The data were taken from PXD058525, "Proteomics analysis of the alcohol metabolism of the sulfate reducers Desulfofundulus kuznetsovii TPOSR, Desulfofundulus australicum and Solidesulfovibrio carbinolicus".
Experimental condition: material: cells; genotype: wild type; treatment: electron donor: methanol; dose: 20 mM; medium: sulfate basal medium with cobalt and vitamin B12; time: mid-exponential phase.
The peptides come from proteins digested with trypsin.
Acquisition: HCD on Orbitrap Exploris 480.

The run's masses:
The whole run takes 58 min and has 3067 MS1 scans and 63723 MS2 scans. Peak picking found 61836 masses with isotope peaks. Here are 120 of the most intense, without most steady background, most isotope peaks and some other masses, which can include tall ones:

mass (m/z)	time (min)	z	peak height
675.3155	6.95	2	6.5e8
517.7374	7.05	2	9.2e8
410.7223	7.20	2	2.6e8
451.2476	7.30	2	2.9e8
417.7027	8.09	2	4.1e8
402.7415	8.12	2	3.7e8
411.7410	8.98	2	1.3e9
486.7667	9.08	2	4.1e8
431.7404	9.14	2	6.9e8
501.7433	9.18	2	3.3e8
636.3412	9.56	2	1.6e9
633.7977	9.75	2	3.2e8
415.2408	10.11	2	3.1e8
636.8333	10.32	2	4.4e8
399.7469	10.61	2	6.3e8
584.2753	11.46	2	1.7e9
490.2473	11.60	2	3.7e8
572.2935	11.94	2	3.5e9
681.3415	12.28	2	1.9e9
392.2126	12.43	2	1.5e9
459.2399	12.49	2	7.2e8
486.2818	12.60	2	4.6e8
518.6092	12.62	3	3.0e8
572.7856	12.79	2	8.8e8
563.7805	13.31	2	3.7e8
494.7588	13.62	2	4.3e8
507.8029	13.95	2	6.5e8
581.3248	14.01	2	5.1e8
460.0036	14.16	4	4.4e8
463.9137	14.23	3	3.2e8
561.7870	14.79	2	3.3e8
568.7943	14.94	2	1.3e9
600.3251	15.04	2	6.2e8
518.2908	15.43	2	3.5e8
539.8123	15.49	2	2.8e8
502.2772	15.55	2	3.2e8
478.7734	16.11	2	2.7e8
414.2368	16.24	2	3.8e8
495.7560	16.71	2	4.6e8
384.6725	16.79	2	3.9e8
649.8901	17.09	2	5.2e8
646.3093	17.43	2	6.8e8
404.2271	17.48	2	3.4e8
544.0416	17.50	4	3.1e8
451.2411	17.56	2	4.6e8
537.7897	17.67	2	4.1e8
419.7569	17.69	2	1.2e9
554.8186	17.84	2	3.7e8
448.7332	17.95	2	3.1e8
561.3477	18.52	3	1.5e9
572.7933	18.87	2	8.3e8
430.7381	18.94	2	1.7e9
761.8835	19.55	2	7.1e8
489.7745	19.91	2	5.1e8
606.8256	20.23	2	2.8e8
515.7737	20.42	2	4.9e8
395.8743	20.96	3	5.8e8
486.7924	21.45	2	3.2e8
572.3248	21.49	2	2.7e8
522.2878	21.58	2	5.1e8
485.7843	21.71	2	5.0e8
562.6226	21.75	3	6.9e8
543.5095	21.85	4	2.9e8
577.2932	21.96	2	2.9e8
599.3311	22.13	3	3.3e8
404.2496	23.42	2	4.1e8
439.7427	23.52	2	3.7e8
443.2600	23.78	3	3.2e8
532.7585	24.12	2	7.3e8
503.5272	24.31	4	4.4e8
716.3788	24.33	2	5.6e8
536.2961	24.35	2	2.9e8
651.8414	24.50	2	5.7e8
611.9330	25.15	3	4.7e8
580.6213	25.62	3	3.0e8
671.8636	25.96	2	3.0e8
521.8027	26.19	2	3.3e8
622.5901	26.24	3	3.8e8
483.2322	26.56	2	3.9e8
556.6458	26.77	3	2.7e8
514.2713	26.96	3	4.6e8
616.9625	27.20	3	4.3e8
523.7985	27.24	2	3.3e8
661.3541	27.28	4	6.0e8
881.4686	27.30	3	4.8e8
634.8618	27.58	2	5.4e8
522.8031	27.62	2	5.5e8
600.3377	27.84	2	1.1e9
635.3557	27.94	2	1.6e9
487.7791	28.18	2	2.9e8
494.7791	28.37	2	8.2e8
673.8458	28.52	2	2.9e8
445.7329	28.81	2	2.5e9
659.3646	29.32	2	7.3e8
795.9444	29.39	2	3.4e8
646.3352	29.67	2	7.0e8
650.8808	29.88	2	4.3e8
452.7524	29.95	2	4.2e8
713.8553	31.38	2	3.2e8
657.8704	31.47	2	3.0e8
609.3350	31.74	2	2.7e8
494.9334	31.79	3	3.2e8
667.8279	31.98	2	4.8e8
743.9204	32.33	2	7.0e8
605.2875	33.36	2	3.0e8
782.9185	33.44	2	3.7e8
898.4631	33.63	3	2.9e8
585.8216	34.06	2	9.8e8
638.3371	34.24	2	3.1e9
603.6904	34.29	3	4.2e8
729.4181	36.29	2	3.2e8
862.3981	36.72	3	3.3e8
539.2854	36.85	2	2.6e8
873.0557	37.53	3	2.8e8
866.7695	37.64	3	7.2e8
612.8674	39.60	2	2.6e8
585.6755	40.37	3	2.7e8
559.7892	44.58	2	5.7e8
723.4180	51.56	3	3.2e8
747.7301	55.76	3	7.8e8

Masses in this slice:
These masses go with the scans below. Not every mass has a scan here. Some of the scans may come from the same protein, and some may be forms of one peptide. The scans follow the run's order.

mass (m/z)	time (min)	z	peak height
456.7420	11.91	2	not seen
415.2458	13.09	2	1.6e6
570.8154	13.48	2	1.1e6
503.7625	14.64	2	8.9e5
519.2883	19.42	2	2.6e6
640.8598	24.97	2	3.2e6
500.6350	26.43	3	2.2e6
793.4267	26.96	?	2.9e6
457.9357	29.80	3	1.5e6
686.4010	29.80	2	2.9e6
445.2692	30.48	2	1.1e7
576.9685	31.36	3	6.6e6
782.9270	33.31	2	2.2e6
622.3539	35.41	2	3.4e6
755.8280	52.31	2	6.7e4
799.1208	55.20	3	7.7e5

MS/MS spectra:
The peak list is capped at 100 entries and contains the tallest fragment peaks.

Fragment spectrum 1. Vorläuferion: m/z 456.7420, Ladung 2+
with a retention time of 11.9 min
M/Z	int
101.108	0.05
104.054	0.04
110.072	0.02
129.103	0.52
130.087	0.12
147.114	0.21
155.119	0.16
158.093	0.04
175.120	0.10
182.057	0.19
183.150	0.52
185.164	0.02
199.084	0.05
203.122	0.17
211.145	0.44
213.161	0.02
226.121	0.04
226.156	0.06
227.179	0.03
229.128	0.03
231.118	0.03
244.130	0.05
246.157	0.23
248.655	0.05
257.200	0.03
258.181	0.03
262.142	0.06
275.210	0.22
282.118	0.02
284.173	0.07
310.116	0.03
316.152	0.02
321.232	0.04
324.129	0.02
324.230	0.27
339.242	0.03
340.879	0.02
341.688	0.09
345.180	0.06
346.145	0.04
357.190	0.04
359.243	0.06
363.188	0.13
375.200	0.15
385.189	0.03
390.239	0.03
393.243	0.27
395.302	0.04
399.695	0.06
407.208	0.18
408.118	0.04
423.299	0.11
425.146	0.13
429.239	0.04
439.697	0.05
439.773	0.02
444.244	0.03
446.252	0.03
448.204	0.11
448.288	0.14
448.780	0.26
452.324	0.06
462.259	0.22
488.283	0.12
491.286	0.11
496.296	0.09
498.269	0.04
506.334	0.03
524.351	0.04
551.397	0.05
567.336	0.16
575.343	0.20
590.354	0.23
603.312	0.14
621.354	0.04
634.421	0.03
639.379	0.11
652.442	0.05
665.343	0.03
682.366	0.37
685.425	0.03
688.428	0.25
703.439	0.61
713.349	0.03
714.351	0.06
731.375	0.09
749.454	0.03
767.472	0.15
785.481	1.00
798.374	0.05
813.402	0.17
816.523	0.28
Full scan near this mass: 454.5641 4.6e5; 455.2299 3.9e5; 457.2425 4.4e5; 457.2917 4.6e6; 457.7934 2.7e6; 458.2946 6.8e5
Annotation: 104.054 imm(M), 110.072 imm(H), 158.093 y1-NH3+, 175.120 y1+, 203.122 a2+, 229.128 y2-NH3+, 231.118 b2+, 246.157 y2+, 248.655 y4++, 284.173 y5++, 341.688 y6++, 346.145 b3+, 359.243 y3+, 407.208 y7++, 496.296 y4+, 567.336 y5+, 665.343 y6-NH3+, 682.366 y6+, 813.402 y7+
Top candidate: VMDAHLAR (0.99)
From: Insulinase family protein (C3Y92_03485, A0A4P6HIV1, Solidesulfovibrio carbinolicus)

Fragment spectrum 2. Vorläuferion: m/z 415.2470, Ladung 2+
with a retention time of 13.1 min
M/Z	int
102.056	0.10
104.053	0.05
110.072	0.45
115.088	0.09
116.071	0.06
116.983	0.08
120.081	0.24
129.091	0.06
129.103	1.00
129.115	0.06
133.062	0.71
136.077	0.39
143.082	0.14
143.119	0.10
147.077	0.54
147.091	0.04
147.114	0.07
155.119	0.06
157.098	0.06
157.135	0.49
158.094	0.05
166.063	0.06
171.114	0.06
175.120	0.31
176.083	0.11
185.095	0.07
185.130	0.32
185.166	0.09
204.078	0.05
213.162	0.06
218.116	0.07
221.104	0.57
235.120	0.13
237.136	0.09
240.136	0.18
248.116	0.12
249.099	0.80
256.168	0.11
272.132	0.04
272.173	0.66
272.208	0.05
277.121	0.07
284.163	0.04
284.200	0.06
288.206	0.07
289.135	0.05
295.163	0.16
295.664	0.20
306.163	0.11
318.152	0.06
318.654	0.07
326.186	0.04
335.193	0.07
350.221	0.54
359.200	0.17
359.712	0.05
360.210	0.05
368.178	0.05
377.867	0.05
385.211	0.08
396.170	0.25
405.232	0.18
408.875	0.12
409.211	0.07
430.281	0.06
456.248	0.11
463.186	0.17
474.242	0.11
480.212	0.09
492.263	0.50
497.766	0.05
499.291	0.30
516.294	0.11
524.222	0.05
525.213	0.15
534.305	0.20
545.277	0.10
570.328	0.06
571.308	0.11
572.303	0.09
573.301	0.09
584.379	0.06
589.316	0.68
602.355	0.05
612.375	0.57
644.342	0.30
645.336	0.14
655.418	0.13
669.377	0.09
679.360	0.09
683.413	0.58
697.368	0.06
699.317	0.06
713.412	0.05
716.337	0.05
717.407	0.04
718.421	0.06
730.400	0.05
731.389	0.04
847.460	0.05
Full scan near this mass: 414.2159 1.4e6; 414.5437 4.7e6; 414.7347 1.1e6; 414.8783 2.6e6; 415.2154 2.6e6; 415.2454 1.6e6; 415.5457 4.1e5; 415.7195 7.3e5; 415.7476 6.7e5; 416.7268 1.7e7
Annotation: 102.056 imm(E), 147.077 y2+, 218.116 y3+, 499.291 b5+, 584.379 a6+, 612.375 b6+, 655.418 a7+, 683.413 b7+
Top candidate: KVAEALAAG (0.85)
From: Response regulator (C3Y92_03295, A0A4P6HYB8, Solidesulfovibrio carbinolicus)

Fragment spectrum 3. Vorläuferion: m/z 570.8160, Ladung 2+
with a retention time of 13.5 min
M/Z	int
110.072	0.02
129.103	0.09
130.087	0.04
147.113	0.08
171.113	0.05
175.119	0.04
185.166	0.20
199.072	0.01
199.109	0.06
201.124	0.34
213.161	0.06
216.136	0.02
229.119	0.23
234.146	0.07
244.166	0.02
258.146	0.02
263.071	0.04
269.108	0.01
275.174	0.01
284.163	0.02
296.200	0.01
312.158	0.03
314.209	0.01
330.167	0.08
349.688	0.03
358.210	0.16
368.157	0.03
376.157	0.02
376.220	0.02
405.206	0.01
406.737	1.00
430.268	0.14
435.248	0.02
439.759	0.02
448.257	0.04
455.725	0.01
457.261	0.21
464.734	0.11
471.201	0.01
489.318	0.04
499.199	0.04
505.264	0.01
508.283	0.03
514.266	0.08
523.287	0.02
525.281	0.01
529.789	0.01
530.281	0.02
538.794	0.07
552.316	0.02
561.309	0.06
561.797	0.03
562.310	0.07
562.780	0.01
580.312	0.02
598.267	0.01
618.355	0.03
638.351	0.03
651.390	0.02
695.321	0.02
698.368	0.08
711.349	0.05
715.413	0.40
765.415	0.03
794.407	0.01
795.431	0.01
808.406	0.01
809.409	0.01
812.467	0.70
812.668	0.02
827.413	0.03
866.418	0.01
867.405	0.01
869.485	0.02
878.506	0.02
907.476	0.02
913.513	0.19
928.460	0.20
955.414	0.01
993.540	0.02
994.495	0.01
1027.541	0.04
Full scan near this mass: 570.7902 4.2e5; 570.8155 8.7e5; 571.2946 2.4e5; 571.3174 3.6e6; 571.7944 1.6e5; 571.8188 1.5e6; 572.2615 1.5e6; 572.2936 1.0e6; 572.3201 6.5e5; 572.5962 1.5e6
Annotation: 110.072 imm(H), 129.103 y1-H2O+, 130.087 y1-NH3+, 147.113 y1+, 185.166 a2+, 213.161 b2+, 216.136 y2-H2O+, 234.146 y2+, 284.163 int(PVS), 296.200 b3-H2O+, 312.158 int(VTE-H2O), 314.209 b3+, 330.167 int(VTE), 349.688 y6++, 368.157 int(TEH), 405.206 y7-H2O++, 430.268 y4+, 455.725 y8-H2O++, 464.734 y8++, 499.199 int(TEHM), 505.264 y9-H2O++, 514.266 y9++, 552.316 a5+, 561.309 y5+, 580.312 b5+, 698.368 y6+, 711.349 b6+, 808.406 b7+, 809.409 y7-H2O+, 827.413 y7+, 907.476 b8+, 928.460 y8+
Top candidate: IVTEHMPVSK (0.90)
From: Insulinase family protein (C3Y92_03485, A0A4P6HIV1, Solidesulfovibrio carbinolicus)
Likely also present: M[+15.9949]DLNKFTQK (2+, m/z 570.79): 263.071 b2+, 275.174 y2+, 376.157 b3+, 376.220 y3+, 523.287 y4+, 651.390 y5+, 993.540 y8+

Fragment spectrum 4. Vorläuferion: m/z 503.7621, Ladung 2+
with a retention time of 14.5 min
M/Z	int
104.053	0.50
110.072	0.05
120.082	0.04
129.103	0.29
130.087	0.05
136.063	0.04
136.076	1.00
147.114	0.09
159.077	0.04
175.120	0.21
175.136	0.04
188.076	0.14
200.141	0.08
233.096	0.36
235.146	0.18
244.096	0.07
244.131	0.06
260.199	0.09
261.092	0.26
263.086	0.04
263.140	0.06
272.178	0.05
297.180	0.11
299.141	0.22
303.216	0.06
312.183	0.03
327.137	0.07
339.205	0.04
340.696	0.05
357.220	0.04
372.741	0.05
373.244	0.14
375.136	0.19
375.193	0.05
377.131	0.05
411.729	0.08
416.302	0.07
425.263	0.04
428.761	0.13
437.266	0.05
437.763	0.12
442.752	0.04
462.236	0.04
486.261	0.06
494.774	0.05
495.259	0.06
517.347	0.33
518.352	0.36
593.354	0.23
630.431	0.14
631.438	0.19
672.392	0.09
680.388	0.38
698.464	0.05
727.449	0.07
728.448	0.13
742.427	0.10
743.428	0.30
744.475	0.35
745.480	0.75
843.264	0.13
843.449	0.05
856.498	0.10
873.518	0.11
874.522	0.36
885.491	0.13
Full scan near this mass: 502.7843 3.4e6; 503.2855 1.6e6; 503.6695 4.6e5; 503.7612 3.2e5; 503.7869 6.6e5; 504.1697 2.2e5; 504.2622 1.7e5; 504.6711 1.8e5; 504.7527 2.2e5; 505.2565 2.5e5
Annotation: 110.072 imm(H), 136.076 imm(Y), 175.120 y1+, 297.180 y5++, 299.141 a2+, 312.183 y2+, 327.137 b2+, 340.696 y6++, 425.263 y3+, 593.354 y5+, 680.388 y6+, 843.449 y7+
Top candidate: YYSPAIHR (0.98)
From: Polyamine aminopropyltransferase (speE, A0A1M5DRA0, Desulfofundulus australicus)
Likely also present: MENLTIKR (2+, m/z 502.78): 261.092 b2+, 303.216 y2+, 375.136 b3+, 416.302 y3+, 517.347 y4+, 630.431 y5+, 744.475 y6+, 873.518 y7+

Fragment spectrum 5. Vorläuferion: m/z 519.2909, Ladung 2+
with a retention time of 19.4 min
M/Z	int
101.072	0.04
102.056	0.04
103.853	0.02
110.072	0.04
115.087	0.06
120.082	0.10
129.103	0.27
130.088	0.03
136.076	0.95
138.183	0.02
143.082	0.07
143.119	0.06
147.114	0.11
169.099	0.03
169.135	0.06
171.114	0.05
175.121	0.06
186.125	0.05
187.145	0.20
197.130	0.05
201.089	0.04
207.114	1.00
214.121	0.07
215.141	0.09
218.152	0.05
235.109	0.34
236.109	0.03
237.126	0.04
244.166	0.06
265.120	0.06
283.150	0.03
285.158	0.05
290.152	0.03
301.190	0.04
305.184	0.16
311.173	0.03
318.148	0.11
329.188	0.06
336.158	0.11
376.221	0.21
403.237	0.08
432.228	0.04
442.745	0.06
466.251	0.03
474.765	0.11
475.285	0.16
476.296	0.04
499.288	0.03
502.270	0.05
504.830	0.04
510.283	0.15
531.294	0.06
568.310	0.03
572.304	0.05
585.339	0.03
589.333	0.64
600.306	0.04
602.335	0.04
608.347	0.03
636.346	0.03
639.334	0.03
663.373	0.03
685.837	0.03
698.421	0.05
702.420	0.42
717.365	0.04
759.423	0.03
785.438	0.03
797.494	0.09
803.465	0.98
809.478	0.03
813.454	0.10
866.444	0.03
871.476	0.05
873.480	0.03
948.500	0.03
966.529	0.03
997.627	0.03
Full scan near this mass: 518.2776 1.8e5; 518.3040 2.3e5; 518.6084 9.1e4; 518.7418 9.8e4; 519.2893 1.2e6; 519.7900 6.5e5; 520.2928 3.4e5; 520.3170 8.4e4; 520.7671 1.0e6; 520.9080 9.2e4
Annotation: 129.103 y1-H2O+, 130.088 y1-NH3+, 136.076 imm(Y), 143.119 int(VA-CO), 147.114 y1+, 171.114 int(VA), 186.125 int(NV-CO), 187.145 int(TI-CO), 197.130 int(TI-H2O), 207.114 a2+, 214.121 int(NV), 215.141 int(TI), 218.152 y2+, 235.109 b2+, 237.126 int(YT-CO), 265.120 int(YT), 285.158 int(NVA), 305.184 y3+, 318.148 b3-H2O+, 336.158 b3+, 376.221 y4+, 474.765 y9-H2O++, 510.283 prec-H2O++, 572.304 y6-NH3+, 589.333 y6+, 702.420 y7+, 803.465 y8+, 966.529 y9+
Top candidate: AYTINVASAK (0.99)
From: Flavoredoxin (C3Y92_15270, A0A4P6HP93, Solidesulfovibrio carbinolicus)

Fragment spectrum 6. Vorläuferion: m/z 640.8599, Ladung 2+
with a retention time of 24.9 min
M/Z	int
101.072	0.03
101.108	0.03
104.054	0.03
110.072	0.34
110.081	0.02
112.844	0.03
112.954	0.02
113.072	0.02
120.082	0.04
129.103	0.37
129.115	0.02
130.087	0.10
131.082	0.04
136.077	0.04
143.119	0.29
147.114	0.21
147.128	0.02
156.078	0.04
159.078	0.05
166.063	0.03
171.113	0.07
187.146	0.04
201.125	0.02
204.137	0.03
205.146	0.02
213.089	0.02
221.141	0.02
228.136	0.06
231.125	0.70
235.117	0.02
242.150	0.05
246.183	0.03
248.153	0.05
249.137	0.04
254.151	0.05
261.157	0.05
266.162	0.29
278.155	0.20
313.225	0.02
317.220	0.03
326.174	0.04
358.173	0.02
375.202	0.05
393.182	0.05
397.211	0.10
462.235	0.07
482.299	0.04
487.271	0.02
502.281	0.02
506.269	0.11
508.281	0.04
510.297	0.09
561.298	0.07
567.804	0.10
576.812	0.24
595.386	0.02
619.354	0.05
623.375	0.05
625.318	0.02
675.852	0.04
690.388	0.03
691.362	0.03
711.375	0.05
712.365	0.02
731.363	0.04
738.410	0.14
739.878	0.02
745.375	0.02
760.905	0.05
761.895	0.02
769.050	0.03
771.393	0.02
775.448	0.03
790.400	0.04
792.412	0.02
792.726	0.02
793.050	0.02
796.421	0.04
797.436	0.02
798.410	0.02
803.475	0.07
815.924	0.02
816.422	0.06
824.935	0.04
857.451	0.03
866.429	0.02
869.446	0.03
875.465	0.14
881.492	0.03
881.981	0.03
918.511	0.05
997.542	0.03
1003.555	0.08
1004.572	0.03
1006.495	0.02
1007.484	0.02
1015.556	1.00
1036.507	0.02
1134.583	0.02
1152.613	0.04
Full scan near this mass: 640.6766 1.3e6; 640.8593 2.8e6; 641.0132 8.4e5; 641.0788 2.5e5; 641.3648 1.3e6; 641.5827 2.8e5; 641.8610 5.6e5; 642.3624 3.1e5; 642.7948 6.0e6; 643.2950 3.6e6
Annotation: 101.108 a1+, 104.054 imm(M), 110.072 imm(H), 129.103 y1-H2O+, 130.087 y1-NH3+, 147.114 y1+, 213.089 int(PD), 248.153 b2-H2O+, 249.137 b2-NH3+, 266.162 b2+, 278.155 y2+, 326.174 int(PDL), 393.182 y3+, 397.211 int(PDLA), 502.281 b9++, 506.269 y4+, 508.281 y9++, 510.297 int(PDLAI), 567.804 b10++, 576.812 y10++, 619.354 y5+, 623.375 int(PDLAIL), 690.388 y6+, 775.448 b7+, 803.475 y7+, 918.511 y8+, 997.542 y9-H2O+, 1003.555 b9+, 1015.556 y9+, 1152.613 y10+
Top candidate: KHPDLAILDMK (0.99)
From: Response regulator (C3Y92_03295, A0A4P6HYB8, Solidesulfovibrio carbinolicus)

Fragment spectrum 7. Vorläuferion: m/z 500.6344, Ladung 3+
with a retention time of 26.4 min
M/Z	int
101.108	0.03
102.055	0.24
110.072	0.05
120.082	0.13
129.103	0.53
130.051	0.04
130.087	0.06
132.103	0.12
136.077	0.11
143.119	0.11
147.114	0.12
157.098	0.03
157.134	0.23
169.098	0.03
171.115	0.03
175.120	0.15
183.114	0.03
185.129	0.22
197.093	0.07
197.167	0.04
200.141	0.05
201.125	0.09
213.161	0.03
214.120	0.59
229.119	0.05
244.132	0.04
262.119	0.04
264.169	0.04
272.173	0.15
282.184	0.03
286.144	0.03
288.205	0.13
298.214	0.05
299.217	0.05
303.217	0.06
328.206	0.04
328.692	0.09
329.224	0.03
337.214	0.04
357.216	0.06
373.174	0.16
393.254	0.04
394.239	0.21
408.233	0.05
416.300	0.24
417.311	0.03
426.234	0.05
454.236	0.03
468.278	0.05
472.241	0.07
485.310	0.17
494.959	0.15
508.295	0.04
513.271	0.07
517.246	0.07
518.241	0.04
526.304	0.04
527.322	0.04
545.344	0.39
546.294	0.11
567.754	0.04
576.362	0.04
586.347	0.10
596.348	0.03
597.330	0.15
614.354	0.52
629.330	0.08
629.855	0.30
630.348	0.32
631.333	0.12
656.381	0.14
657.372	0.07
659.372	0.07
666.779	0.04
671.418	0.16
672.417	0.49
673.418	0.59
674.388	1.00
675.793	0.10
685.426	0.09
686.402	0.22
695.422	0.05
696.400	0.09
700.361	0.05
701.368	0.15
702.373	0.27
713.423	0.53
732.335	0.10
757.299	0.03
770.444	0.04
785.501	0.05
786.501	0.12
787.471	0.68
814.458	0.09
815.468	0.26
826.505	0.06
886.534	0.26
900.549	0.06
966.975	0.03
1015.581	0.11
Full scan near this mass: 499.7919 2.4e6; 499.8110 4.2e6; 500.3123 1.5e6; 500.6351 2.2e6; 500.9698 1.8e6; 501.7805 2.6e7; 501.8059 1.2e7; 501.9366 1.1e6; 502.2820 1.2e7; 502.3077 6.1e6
Annotation: 101.108 a1+, 102.055 imm(E), 129.103 y1-H2O+, 130.087 y1-NH3+, 147.114 y1+, 157.098 int(GV), 183.114 int(LS-H2O), 200.141 y3-NH3++, 201.125 int(LS), 213.161 int(VL), 229.119 int(VE), 244.132 int(SGV), 264.169 y4-H2O++, 303.217 y2+, 328.692 y5-H2O++, 329.224 b3+, 357.216 b7++, 373.174 int(SGVE), 394.239 y6++, 416.300 y3+, 468.278 b5-NH3+, 485.310 b5+, 494.959 prec-NH3+++, 508.295 y8++, 545.344 y4+, 586.347 y10++, 596.348 b6-H2O+, 597.330 b6-NH3+, 614.354 b6+, 629.855 y11++, 656.381 y5-H2O+, 657.372 y5-NH3+, 674.388 y5+, 685.426 a7+, 686.402 y12++, 695.422 b7-H2O+, 696.400 b7-NH3+, 713.423 b7+, 770.444 y6-NH3+, 787.471 y6+, 826.505 b8+, 886.534 y7+, 1015.581 y8+
Top candidate: KLSGVEVLEEIRK (0.99)
From: Response regulator (C3Y92_03295, A0A4P6HYB8, Solidesulfovibrio carbinolicus)

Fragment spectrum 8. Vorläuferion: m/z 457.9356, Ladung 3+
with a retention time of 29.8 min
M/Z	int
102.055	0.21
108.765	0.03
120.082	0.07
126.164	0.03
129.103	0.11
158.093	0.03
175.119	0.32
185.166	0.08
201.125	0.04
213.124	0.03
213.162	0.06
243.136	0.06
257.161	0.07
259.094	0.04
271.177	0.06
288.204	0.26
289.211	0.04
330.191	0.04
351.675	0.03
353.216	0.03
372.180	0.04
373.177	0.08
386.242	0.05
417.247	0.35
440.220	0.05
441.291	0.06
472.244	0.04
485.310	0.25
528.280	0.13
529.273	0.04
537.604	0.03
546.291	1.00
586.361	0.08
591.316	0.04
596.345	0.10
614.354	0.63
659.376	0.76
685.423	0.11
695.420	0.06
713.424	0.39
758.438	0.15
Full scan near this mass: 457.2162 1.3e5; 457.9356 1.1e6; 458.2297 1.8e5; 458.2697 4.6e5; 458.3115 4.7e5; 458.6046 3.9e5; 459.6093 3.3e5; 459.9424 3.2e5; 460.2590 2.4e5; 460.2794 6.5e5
Relative to scan 7, the neutral mass is about 128.10 Da lighter. Shared peaks include scan 7's b5+, b6+ and b7+. Shifted by that mass: scan 7's y2+ to 175.119 (y1+ here), y3+ to 288.204 (y2+ here), y4+ to 417.247 (y3+ here), y5+ to 546.291 (y4+ here), y6+ to 659.376 (y5+ here).
Annotation: 102.055 imm(E), 158.093 y1-NH3+, 175.119 y1+, 185.166 int(VL-CO), 201.125 int(LS), 213.162 int(VL), 243.136 int(LE), 259.094 int(EE), 271.177 y2-NH3+, 288.204 y2+, 330.191 y5++, 372.180 int(LEE), 373.177 int(SGVE), 386.242 b4+, 417.247 y3+, 485.310 b5+, 528.280 y4-H2O+, 546.291 y4+, 586.361 a6+, 596.345 b6-H2O+, 614.354 b6+, 659.376 y5+, 685.423 a7+, 713.424 b7+, 758.438 y6+
Top candidate: KLSGVEVLEEIR (0.99)
From: Response regulator (C3Y92_03295, A0A4P6HYB8, Solidesulfovibrio carbinolicus)

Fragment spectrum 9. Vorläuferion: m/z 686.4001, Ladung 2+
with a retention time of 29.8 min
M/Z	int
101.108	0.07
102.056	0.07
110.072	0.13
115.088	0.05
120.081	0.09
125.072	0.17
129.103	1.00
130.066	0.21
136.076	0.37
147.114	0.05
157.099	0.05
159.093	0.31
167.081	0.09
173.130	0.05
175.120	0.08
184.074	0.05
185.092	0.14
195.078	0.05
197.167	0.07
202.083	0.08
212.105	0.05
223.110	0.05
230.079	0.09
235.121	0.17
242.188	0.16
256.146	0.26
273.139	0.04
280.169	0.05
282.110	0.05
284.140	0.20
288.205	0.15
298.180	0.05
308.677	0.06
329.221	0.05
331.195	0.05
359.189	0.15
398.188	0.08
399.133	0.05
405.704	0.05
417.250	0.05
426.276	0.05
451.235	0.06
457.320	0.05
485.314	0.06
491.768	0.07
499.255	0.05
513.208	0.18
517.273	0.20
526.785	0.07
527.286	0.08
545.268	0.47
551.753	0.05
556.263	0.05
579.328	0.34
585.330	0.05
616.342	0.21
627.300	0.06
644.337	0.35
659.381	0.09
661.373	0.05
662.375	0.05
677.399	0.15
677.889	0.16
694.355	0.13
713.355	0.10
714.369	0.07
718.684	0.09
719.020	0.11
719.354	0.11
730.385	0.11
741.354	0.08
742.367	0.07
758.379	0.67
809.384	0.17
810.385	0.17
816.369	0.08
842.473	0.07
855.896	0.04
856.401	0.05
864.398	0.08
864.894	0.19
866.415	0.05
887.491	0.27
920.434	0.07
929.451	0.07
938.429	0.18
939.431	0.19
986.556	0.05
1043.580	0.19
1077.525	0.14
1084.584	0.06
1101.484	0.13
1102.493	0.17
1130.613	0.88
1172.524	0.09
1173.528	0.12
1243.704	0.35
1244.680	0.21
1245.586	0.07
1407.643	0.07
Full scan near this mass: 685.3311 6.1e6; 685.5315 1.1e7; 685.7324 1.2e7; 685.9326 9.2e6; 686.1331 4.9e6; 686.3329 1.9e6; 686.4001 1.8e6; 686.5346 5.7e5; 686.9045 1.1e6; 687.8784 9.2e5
Same neutral mass as scan 8, at another charge and at about the same time. Recurring here: that scan's b5+, y1+, y2+, y3+ and y5+.
Annotation: 101.108 a1+, 102.056 imm(E), 175.120 y1+, 242.188 b2+, 288.205 y2+, 329.221 b3+, 417.250 y3+, 457.320 a5+, 485.314 b5+, 659.381 y5+, 677.399 prec-H2O++, 677.889 prec-NH3++, 887.491 y7+, 986.556 y8+, 1043.580 y9+, 1084.584 b10+, 1130.613 y10+, 1243.704 y11+
Top candidate: KLSGVEVLEEIR (0.99)
From: Response regulator (C3Y92_03295, A0A4P6HYB8, Solidesulfovibrio carbinolicus)
Likely also present: RAMWVNPWNDPSIKPHSYAAYEDDFREK (5+, m/z 685.33): 147.114 y1+, 359.189 b3+, 545.268 b4+, 579.328 y4+, 644.337 b5+, 694.355 y5+, 758.379 b6+, 809.384 y6+, 938.429 y7+, 1172.524 y9+

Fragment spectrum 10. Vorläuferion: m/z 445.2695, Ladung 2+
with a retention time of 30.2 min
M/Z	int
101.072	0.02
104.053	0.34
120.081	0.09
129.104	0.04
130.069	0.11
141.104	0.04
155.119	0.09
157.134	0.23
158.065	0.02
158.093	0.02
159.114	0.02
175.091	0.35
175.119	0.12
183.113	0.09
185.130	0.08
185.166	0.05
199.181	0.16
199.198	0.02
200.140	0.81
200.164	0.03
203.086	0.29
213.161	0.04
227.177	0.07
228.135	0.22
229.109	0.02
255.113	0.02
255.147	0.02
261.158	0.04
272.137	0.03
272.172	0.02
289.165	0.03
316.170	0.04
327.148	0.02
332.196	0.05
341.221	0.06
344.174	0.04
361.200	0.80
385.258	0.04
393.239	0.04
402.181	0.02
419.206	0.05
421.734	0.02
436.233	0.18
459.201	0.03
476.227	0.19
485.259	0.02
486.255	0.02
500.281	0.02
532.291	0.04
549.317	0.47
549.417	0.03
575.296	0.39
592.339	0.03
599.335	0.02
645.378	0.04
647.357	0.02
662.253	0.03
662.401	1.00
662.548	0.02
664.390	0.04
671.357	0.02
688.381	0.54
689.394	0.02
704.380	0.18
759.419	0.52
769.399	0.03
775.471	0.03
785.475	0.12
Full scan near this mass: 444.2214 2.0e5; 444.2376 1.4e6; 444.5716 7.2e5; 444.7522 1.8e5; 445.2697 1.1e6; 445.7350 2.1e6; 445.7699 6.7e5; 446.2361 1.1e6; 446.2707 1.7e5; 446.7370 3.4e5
Annotation: 120.081 imm(F), 158.093 y1-NH3+, 175.119 y1+, 200.140 a2+, 228.135 b2+, 272.137 y2-NH3+, 289.165 y2+, 341.221 b3+, 419.206 y3-NH3+, 436.233 y3+, 532.291 y4-NH3+, 549.317 y4+, 645.378 y5-NH3+, 662.401 y5+
Top candidate: NILLFNR (0.99)
From: Insulinase family protein (C3Y92_03485, A0A4P6HIV1, Solidesulfovibrio carbinolicus)
Likely also present: MAIVDWR (2+, m/z 445.73): 203.086 b2+, 316.170 b3+, 361.200 y2+, 476.227 y3+, 575.296 y4+, 688.381 y5+, 759.419 y6+

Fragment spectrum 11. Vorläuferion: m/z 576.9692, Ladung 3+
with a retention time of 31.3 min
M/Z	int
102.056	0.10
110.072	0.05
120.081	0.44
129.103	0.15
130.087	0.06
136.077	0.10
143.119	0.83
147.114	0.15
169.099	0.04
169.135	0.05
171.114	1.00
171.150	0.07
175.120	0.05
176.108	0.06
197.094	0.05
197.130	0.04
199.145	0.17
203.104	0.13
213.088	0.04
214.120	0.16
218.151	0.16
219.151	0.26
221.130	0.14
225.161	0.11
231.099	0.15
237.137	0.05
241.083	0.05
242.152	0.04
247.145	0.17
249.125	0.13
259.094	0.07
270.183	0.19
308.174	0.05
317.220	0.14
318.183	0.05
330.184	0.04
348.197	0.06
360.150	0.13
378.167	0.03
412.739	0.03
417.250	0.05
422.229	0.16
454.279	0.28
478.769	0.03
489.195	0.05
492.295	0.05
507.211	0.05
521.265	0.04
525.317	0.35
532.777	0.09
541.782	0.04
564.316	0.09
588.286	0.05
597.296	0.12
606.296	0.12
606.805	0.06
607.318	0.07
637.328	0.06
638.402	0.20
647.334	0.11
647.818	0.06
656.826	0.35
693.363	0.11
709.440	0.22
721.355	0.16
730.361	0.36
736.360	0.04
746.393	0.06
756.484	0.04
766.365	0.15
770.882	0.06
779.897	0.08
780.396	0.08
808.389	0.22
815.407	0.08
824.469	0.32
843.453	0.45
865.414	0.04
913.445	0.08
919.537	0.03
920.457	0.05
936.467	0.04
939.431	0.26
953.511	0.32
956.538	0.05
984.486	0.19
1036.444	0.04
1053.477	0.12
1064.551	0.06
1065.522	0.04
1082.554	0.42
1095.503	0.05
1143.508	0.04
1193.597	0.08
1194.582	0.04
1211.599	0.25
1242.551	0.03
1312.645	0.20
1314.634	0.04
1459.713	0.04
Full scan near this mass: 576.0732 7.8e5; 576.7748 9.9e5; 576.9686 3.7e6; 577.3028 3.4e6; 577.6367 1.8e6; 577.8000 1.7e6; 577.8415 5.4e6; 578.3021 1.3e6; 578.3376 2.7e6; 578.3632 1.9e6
Annotation: 102.056 imm(E), 110.072 imm(H), 120.081 imm(F), 129.103 y1-H2O+, 130.087 y1-NH3+, 143.119 a2+, 147.114 y1+, 171.114 b2+, 203.104 int(TE-CO), 213.088 int(TE-H2O), 218.151 y2+, 219.151 int(VF-CO), 221.130 int(FT-CO), 231.099 int(TE), 237.137 int(HV), 241.083 int(EE-H2O), 247.145 int(VF), 249.125 int(FT), 259.094 int(EE), 270.183 b3+, 308.174 int(AHV), 317.220 y3+, 318.183 int(AVF), 330.184 int(VFT-H2O), 348.197 int(VFT), 378.167 int(FTE), 412.739 y8++, 417.250 b4+, 454.279 y4+, 507.211 int(FTEE), 525.317 y5+, 532.777 y10-H2O++, 541.782 y10++, 597.296 y11-H2O++, 606.296 y11++, 638.402 y6+, 647.818 y12-H2O++, 656.826 y12++, 709.440 y7+, 721.355 y13-H2O++, 730.361 y13++, 779.897 y14++, 780.396 y14++ iso1, 815.407 y15++, 824.469 y8+, 953.511 y9+, 1064.551 y10-H2O+, 1065.522 y10-NH3+, 1082.554 y10+, 1193.597 y11-H2O+, 1211.599 y11+, 1312.645 y12+, 1459.713 y13+
Top candidate: VAVFTEEEDALAHVAK (0.99)
From: Response regulator (C3Y92_03295, A0A4P6HYB8, Solidesulfovibrio carbinolicus)
Likely also present: VNMDEFLER (2+, m/z 576.77): 175.120 y1+, 214.120 b2+, 564.316 y4+, 693.363 y5+, 808.389 y6+, 939.431 y7+, 1053.477 y8+

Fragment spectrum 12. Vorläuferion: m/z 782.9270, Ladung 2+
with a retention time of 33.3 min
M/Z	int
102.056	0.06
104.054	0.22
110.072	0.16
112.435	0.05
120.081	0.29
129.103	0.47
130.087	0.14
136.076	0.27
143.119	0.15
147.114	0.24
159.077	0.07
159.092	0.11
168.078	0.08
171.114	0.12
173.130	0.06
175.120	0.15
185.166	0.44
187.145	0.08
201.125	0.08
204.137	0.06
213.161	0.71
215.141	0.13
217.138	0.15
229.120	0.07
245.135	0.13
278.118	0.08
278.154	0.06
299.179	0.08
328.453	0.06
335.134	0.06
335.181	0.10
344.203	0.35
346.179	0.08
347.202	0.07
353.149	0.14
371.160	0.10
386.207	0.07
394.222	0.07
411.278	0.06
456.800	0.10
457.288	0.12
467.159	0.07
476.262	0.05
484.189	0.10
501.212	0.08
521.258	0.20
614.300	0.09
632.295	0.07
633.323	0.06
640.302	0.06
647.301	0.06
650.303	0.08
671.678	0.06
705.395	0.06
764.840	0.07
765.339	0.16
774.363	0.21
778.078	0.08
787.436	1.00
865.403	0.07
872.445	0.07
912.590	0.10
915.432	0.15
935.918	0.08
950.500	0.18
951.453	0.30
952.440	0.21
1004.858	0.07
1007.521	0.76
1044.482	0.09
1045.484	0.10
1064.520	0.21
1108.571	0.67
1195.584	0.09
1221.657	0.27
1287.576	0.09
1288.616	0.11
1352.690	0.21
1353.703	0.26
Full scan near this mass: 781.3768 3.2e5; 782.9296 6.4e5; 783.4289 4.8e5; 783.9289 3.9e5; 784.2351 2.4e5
Annotation: 102.056 imm(E), 104.054 imm(M), 136.076 imm(Y), 159.077 int(TG), 175.120 y1+, 185.166 a2+, 187.145 int(LT-CO), 213.161 b2+, 215.141 int(LT), 217.138 int(IM-CO), 245.135 int(IM), 344.203 b3+, 346.179 int(MLT), 347.202 y3+, 394.222 y7++, 457.288 b4+, 787.436 y7+, 950.500 y8+, 1007.521 y9+, 1108.571 y10+, 1221.657 y11+, 1352.690 y12+, 1353.703 y12+ iso1
Top candidate: VIMLTGYPTLETAR (0.99)
From: Response regulator (C3Y92_03295, A0A4P6HYB8, Solidesulfovibrio carbinolicus)

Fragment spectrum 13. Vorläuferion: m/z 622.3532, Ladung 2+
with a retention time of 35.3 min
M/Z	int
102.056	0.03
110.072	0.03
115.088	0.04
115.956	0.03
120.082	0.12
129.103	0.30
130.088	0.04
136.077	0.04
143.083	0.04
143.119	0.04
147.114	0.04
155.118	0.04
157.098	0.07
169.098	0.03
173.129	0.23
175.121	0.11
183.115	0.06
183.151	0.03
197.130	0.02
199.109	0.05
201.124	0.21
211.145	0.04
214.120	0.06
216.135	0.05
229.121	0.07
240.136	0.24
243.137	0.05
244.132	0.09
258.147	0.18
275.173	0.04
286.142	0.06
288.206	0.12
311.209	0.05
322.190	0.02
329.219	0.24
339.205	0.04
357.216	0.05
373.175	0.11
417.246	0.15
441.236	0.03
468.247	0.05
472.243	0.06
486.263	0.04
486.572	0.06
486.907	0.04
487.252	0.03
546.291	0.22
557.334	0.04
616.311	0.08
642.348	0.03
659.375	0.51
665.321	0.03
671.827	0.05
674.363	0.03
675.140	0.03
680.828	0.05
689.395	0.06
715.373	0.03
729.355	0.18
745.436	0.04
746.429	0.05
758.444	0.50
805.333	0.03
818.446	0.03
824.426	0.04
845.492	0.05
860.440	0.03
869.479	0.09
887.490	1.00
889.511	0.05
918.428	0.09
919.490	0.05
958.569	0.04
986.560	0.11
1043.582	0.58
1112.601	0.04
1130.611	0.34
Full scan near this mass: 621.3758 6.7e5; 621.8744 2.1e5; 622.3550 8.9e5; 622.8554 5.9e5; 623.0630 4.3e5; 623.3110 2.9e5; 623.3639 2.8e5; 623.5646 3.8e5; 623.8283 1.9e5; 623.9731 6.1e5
Relative to scan 8, this peptide measures about 128.09 Da lighter. Shared peaks include that scan's y1+, y2+, y3+, y4+, y5+ and y6+. Moved by the same mass: scan 8's b4+ to 258.147 (b3+ here), b5+ to 357.216 (b4+ here), b6+ to 486.263 (b5+ here).
Annotation: 102.056 imm(E), 129.103 int(GV-CO), 157.098 int(GV), 173.129 a2+, 175.121 y1+, 183.115 b2-H2O+, 201.124 b2+, 229.121 int(VE), 240.136 b3-H2O+, 243.137 int(LE), 244.132 int(SGV), 258.147 b3+, 286.142 int(GVE), 288.206 y2+, 329.219 a4+, 339.205 b4-H2O+, 357.216 b4+, 373.175 int(SGVE), 417.246 y3+, 468.247 b5-H2O+, 486.263 b5+, 546.291 y4+, 642.348 y5-NH3+, 659.375 y5+, 758.444 y6+, 869.479 y7-H2O+, 887.490 y7+, 986.560 y8+, 1043.582 y9+, 1112.601 y10-H2O+, 1130.611 y10+
Top candidate: LSGVEVLEEIR (0.99)
From: Response regulator (C3Y92_03295, A0A4P6HYB8, Solidesulfovibrio carbinolicus)

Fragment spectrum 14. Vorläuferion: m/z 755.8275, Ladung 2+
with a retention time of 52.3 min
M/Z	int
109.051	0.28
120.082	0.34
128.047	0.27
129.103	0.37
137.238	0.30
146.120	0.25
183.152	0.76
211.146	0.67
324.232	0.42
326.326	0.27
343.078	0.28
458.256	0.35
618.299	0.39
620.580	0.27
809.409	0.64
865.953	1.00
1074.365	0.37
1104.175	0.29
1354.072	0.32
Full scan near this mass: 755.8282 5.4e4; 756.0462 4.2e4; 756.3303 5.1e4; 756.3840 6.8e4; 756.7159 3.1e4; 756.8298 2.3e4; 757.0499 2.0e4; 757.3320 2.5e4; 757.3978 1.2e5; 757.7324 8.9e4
Annotation: no ion series assigned
Top candidate: no reliable match

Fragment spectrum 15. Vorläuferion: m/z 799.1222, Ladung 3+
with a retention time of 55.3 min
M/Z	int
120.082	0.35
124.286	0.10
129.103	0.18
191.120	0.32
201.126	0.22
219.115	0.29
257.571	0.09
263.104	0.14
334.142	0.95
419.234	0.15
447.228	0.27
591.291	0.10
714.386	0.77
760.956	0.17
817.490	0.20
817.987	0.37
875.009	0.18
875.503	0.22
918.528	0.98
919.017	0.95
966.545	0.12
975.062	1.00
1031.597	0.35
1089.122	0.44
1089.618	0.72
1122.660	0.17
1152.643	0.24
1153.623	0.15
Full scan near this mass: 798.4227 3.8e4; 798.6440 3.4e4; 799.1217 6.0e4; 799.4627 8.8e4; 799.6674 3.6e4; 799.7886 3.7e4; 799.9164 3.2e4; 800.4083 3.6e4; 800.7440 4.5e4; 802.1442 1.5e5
Annotation: 120.082 imm(F), 191.120 a2+, 201.126 int(LS), 219.115 b2+, 263.104 int(FD), 334.142 b3+, 419.234 a4+, 447.228 b4+, 714.386 y6+, 760.956 y13++, 817.490 y14++, 817.987 y14++ iso1, 875.009 y15++, 875.503 y15++ iso1, 918.528 y16++, 966.545 y17-NH3++, 975.062 y17++, 1031.597 y18++, 1089.122 y19++, 1089.618 y19++ iso1, 1152.643 y10+
Top candidate: AFDILSDIVLRPLLDPEELAR (0.90)
From: Insulinase family protein (C3Y92_03485, A0A4P6HIV1, Solidesulfovibrio carbinolicus)

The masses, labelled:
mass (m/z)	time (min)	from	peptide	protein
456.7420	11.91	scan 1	VMDAHLAR	Insulinase family protein (A0A4P6HIV1)
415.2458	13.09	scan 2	KVAEALAAG	Response regulator (A0A4P6HYB8)
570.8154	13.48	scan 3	IVTEHMPVSK	Insulinase family protein (A0A4P6HIV1)
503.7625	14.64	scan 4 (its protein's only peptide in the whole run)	YYSPAIHR	speE (rests on one peptide)
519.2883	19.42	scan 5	AYTINVASAK	Flavoredoxin (A0A4P6HP93)
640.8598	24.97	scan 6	KHPDLAILDMK	Response regulator (A0A4P6HYB8)
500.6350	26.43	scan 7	KLSGVEVLEEIRK	Response regulator (A0A4P6HYB8)
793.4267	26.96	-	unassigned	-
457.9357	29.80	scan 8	KLSGVEVLEEIR	Response regulator (A0A4P6HYB8)
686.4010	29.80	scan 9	KLSGVEVLEEIR	Response regulator (A0A4P6HYB8)
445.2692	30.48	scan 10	NILLFNR	Insulinase family protein (A0A4P6HIV1)
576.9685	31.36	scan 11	VAVFTEEEDALAHVAK	Response regulator (A0A4P6HYB8)
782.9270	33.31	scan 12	VIMLTGYPTLETAR	Response regulator (A0A4P6HYB8)
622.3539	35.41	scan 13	LSGVEVLEEIR	Response regulator (A0A4P6HYB8)
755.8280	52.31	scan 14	unassigned	-
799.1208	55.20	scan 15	AFDILSDIVLRPLLDPEELAR	Insulinase family protein (A0A4P6HIV1)

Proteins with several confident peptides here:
- Scans 1, 3, 10 and 15: 4 peptides of Insulinase family protein (C3Y92_03485, A0A4P6HIV1, Solidesulfovibrio carbinolicus). These scans cover residues 22-31, 99-127 and 369-375 of its 419 residues.
- Scans 2, 6, 7, 8, 9, 11, 12 and 13: 7 peptides of Response regulator (C3Y92_03295, A0A4P6HYB8, Solidesulfovibrio carbinolicus). These scans cover residues 28-54, 57-69, 76-89 and 112-120 of its 120 residues.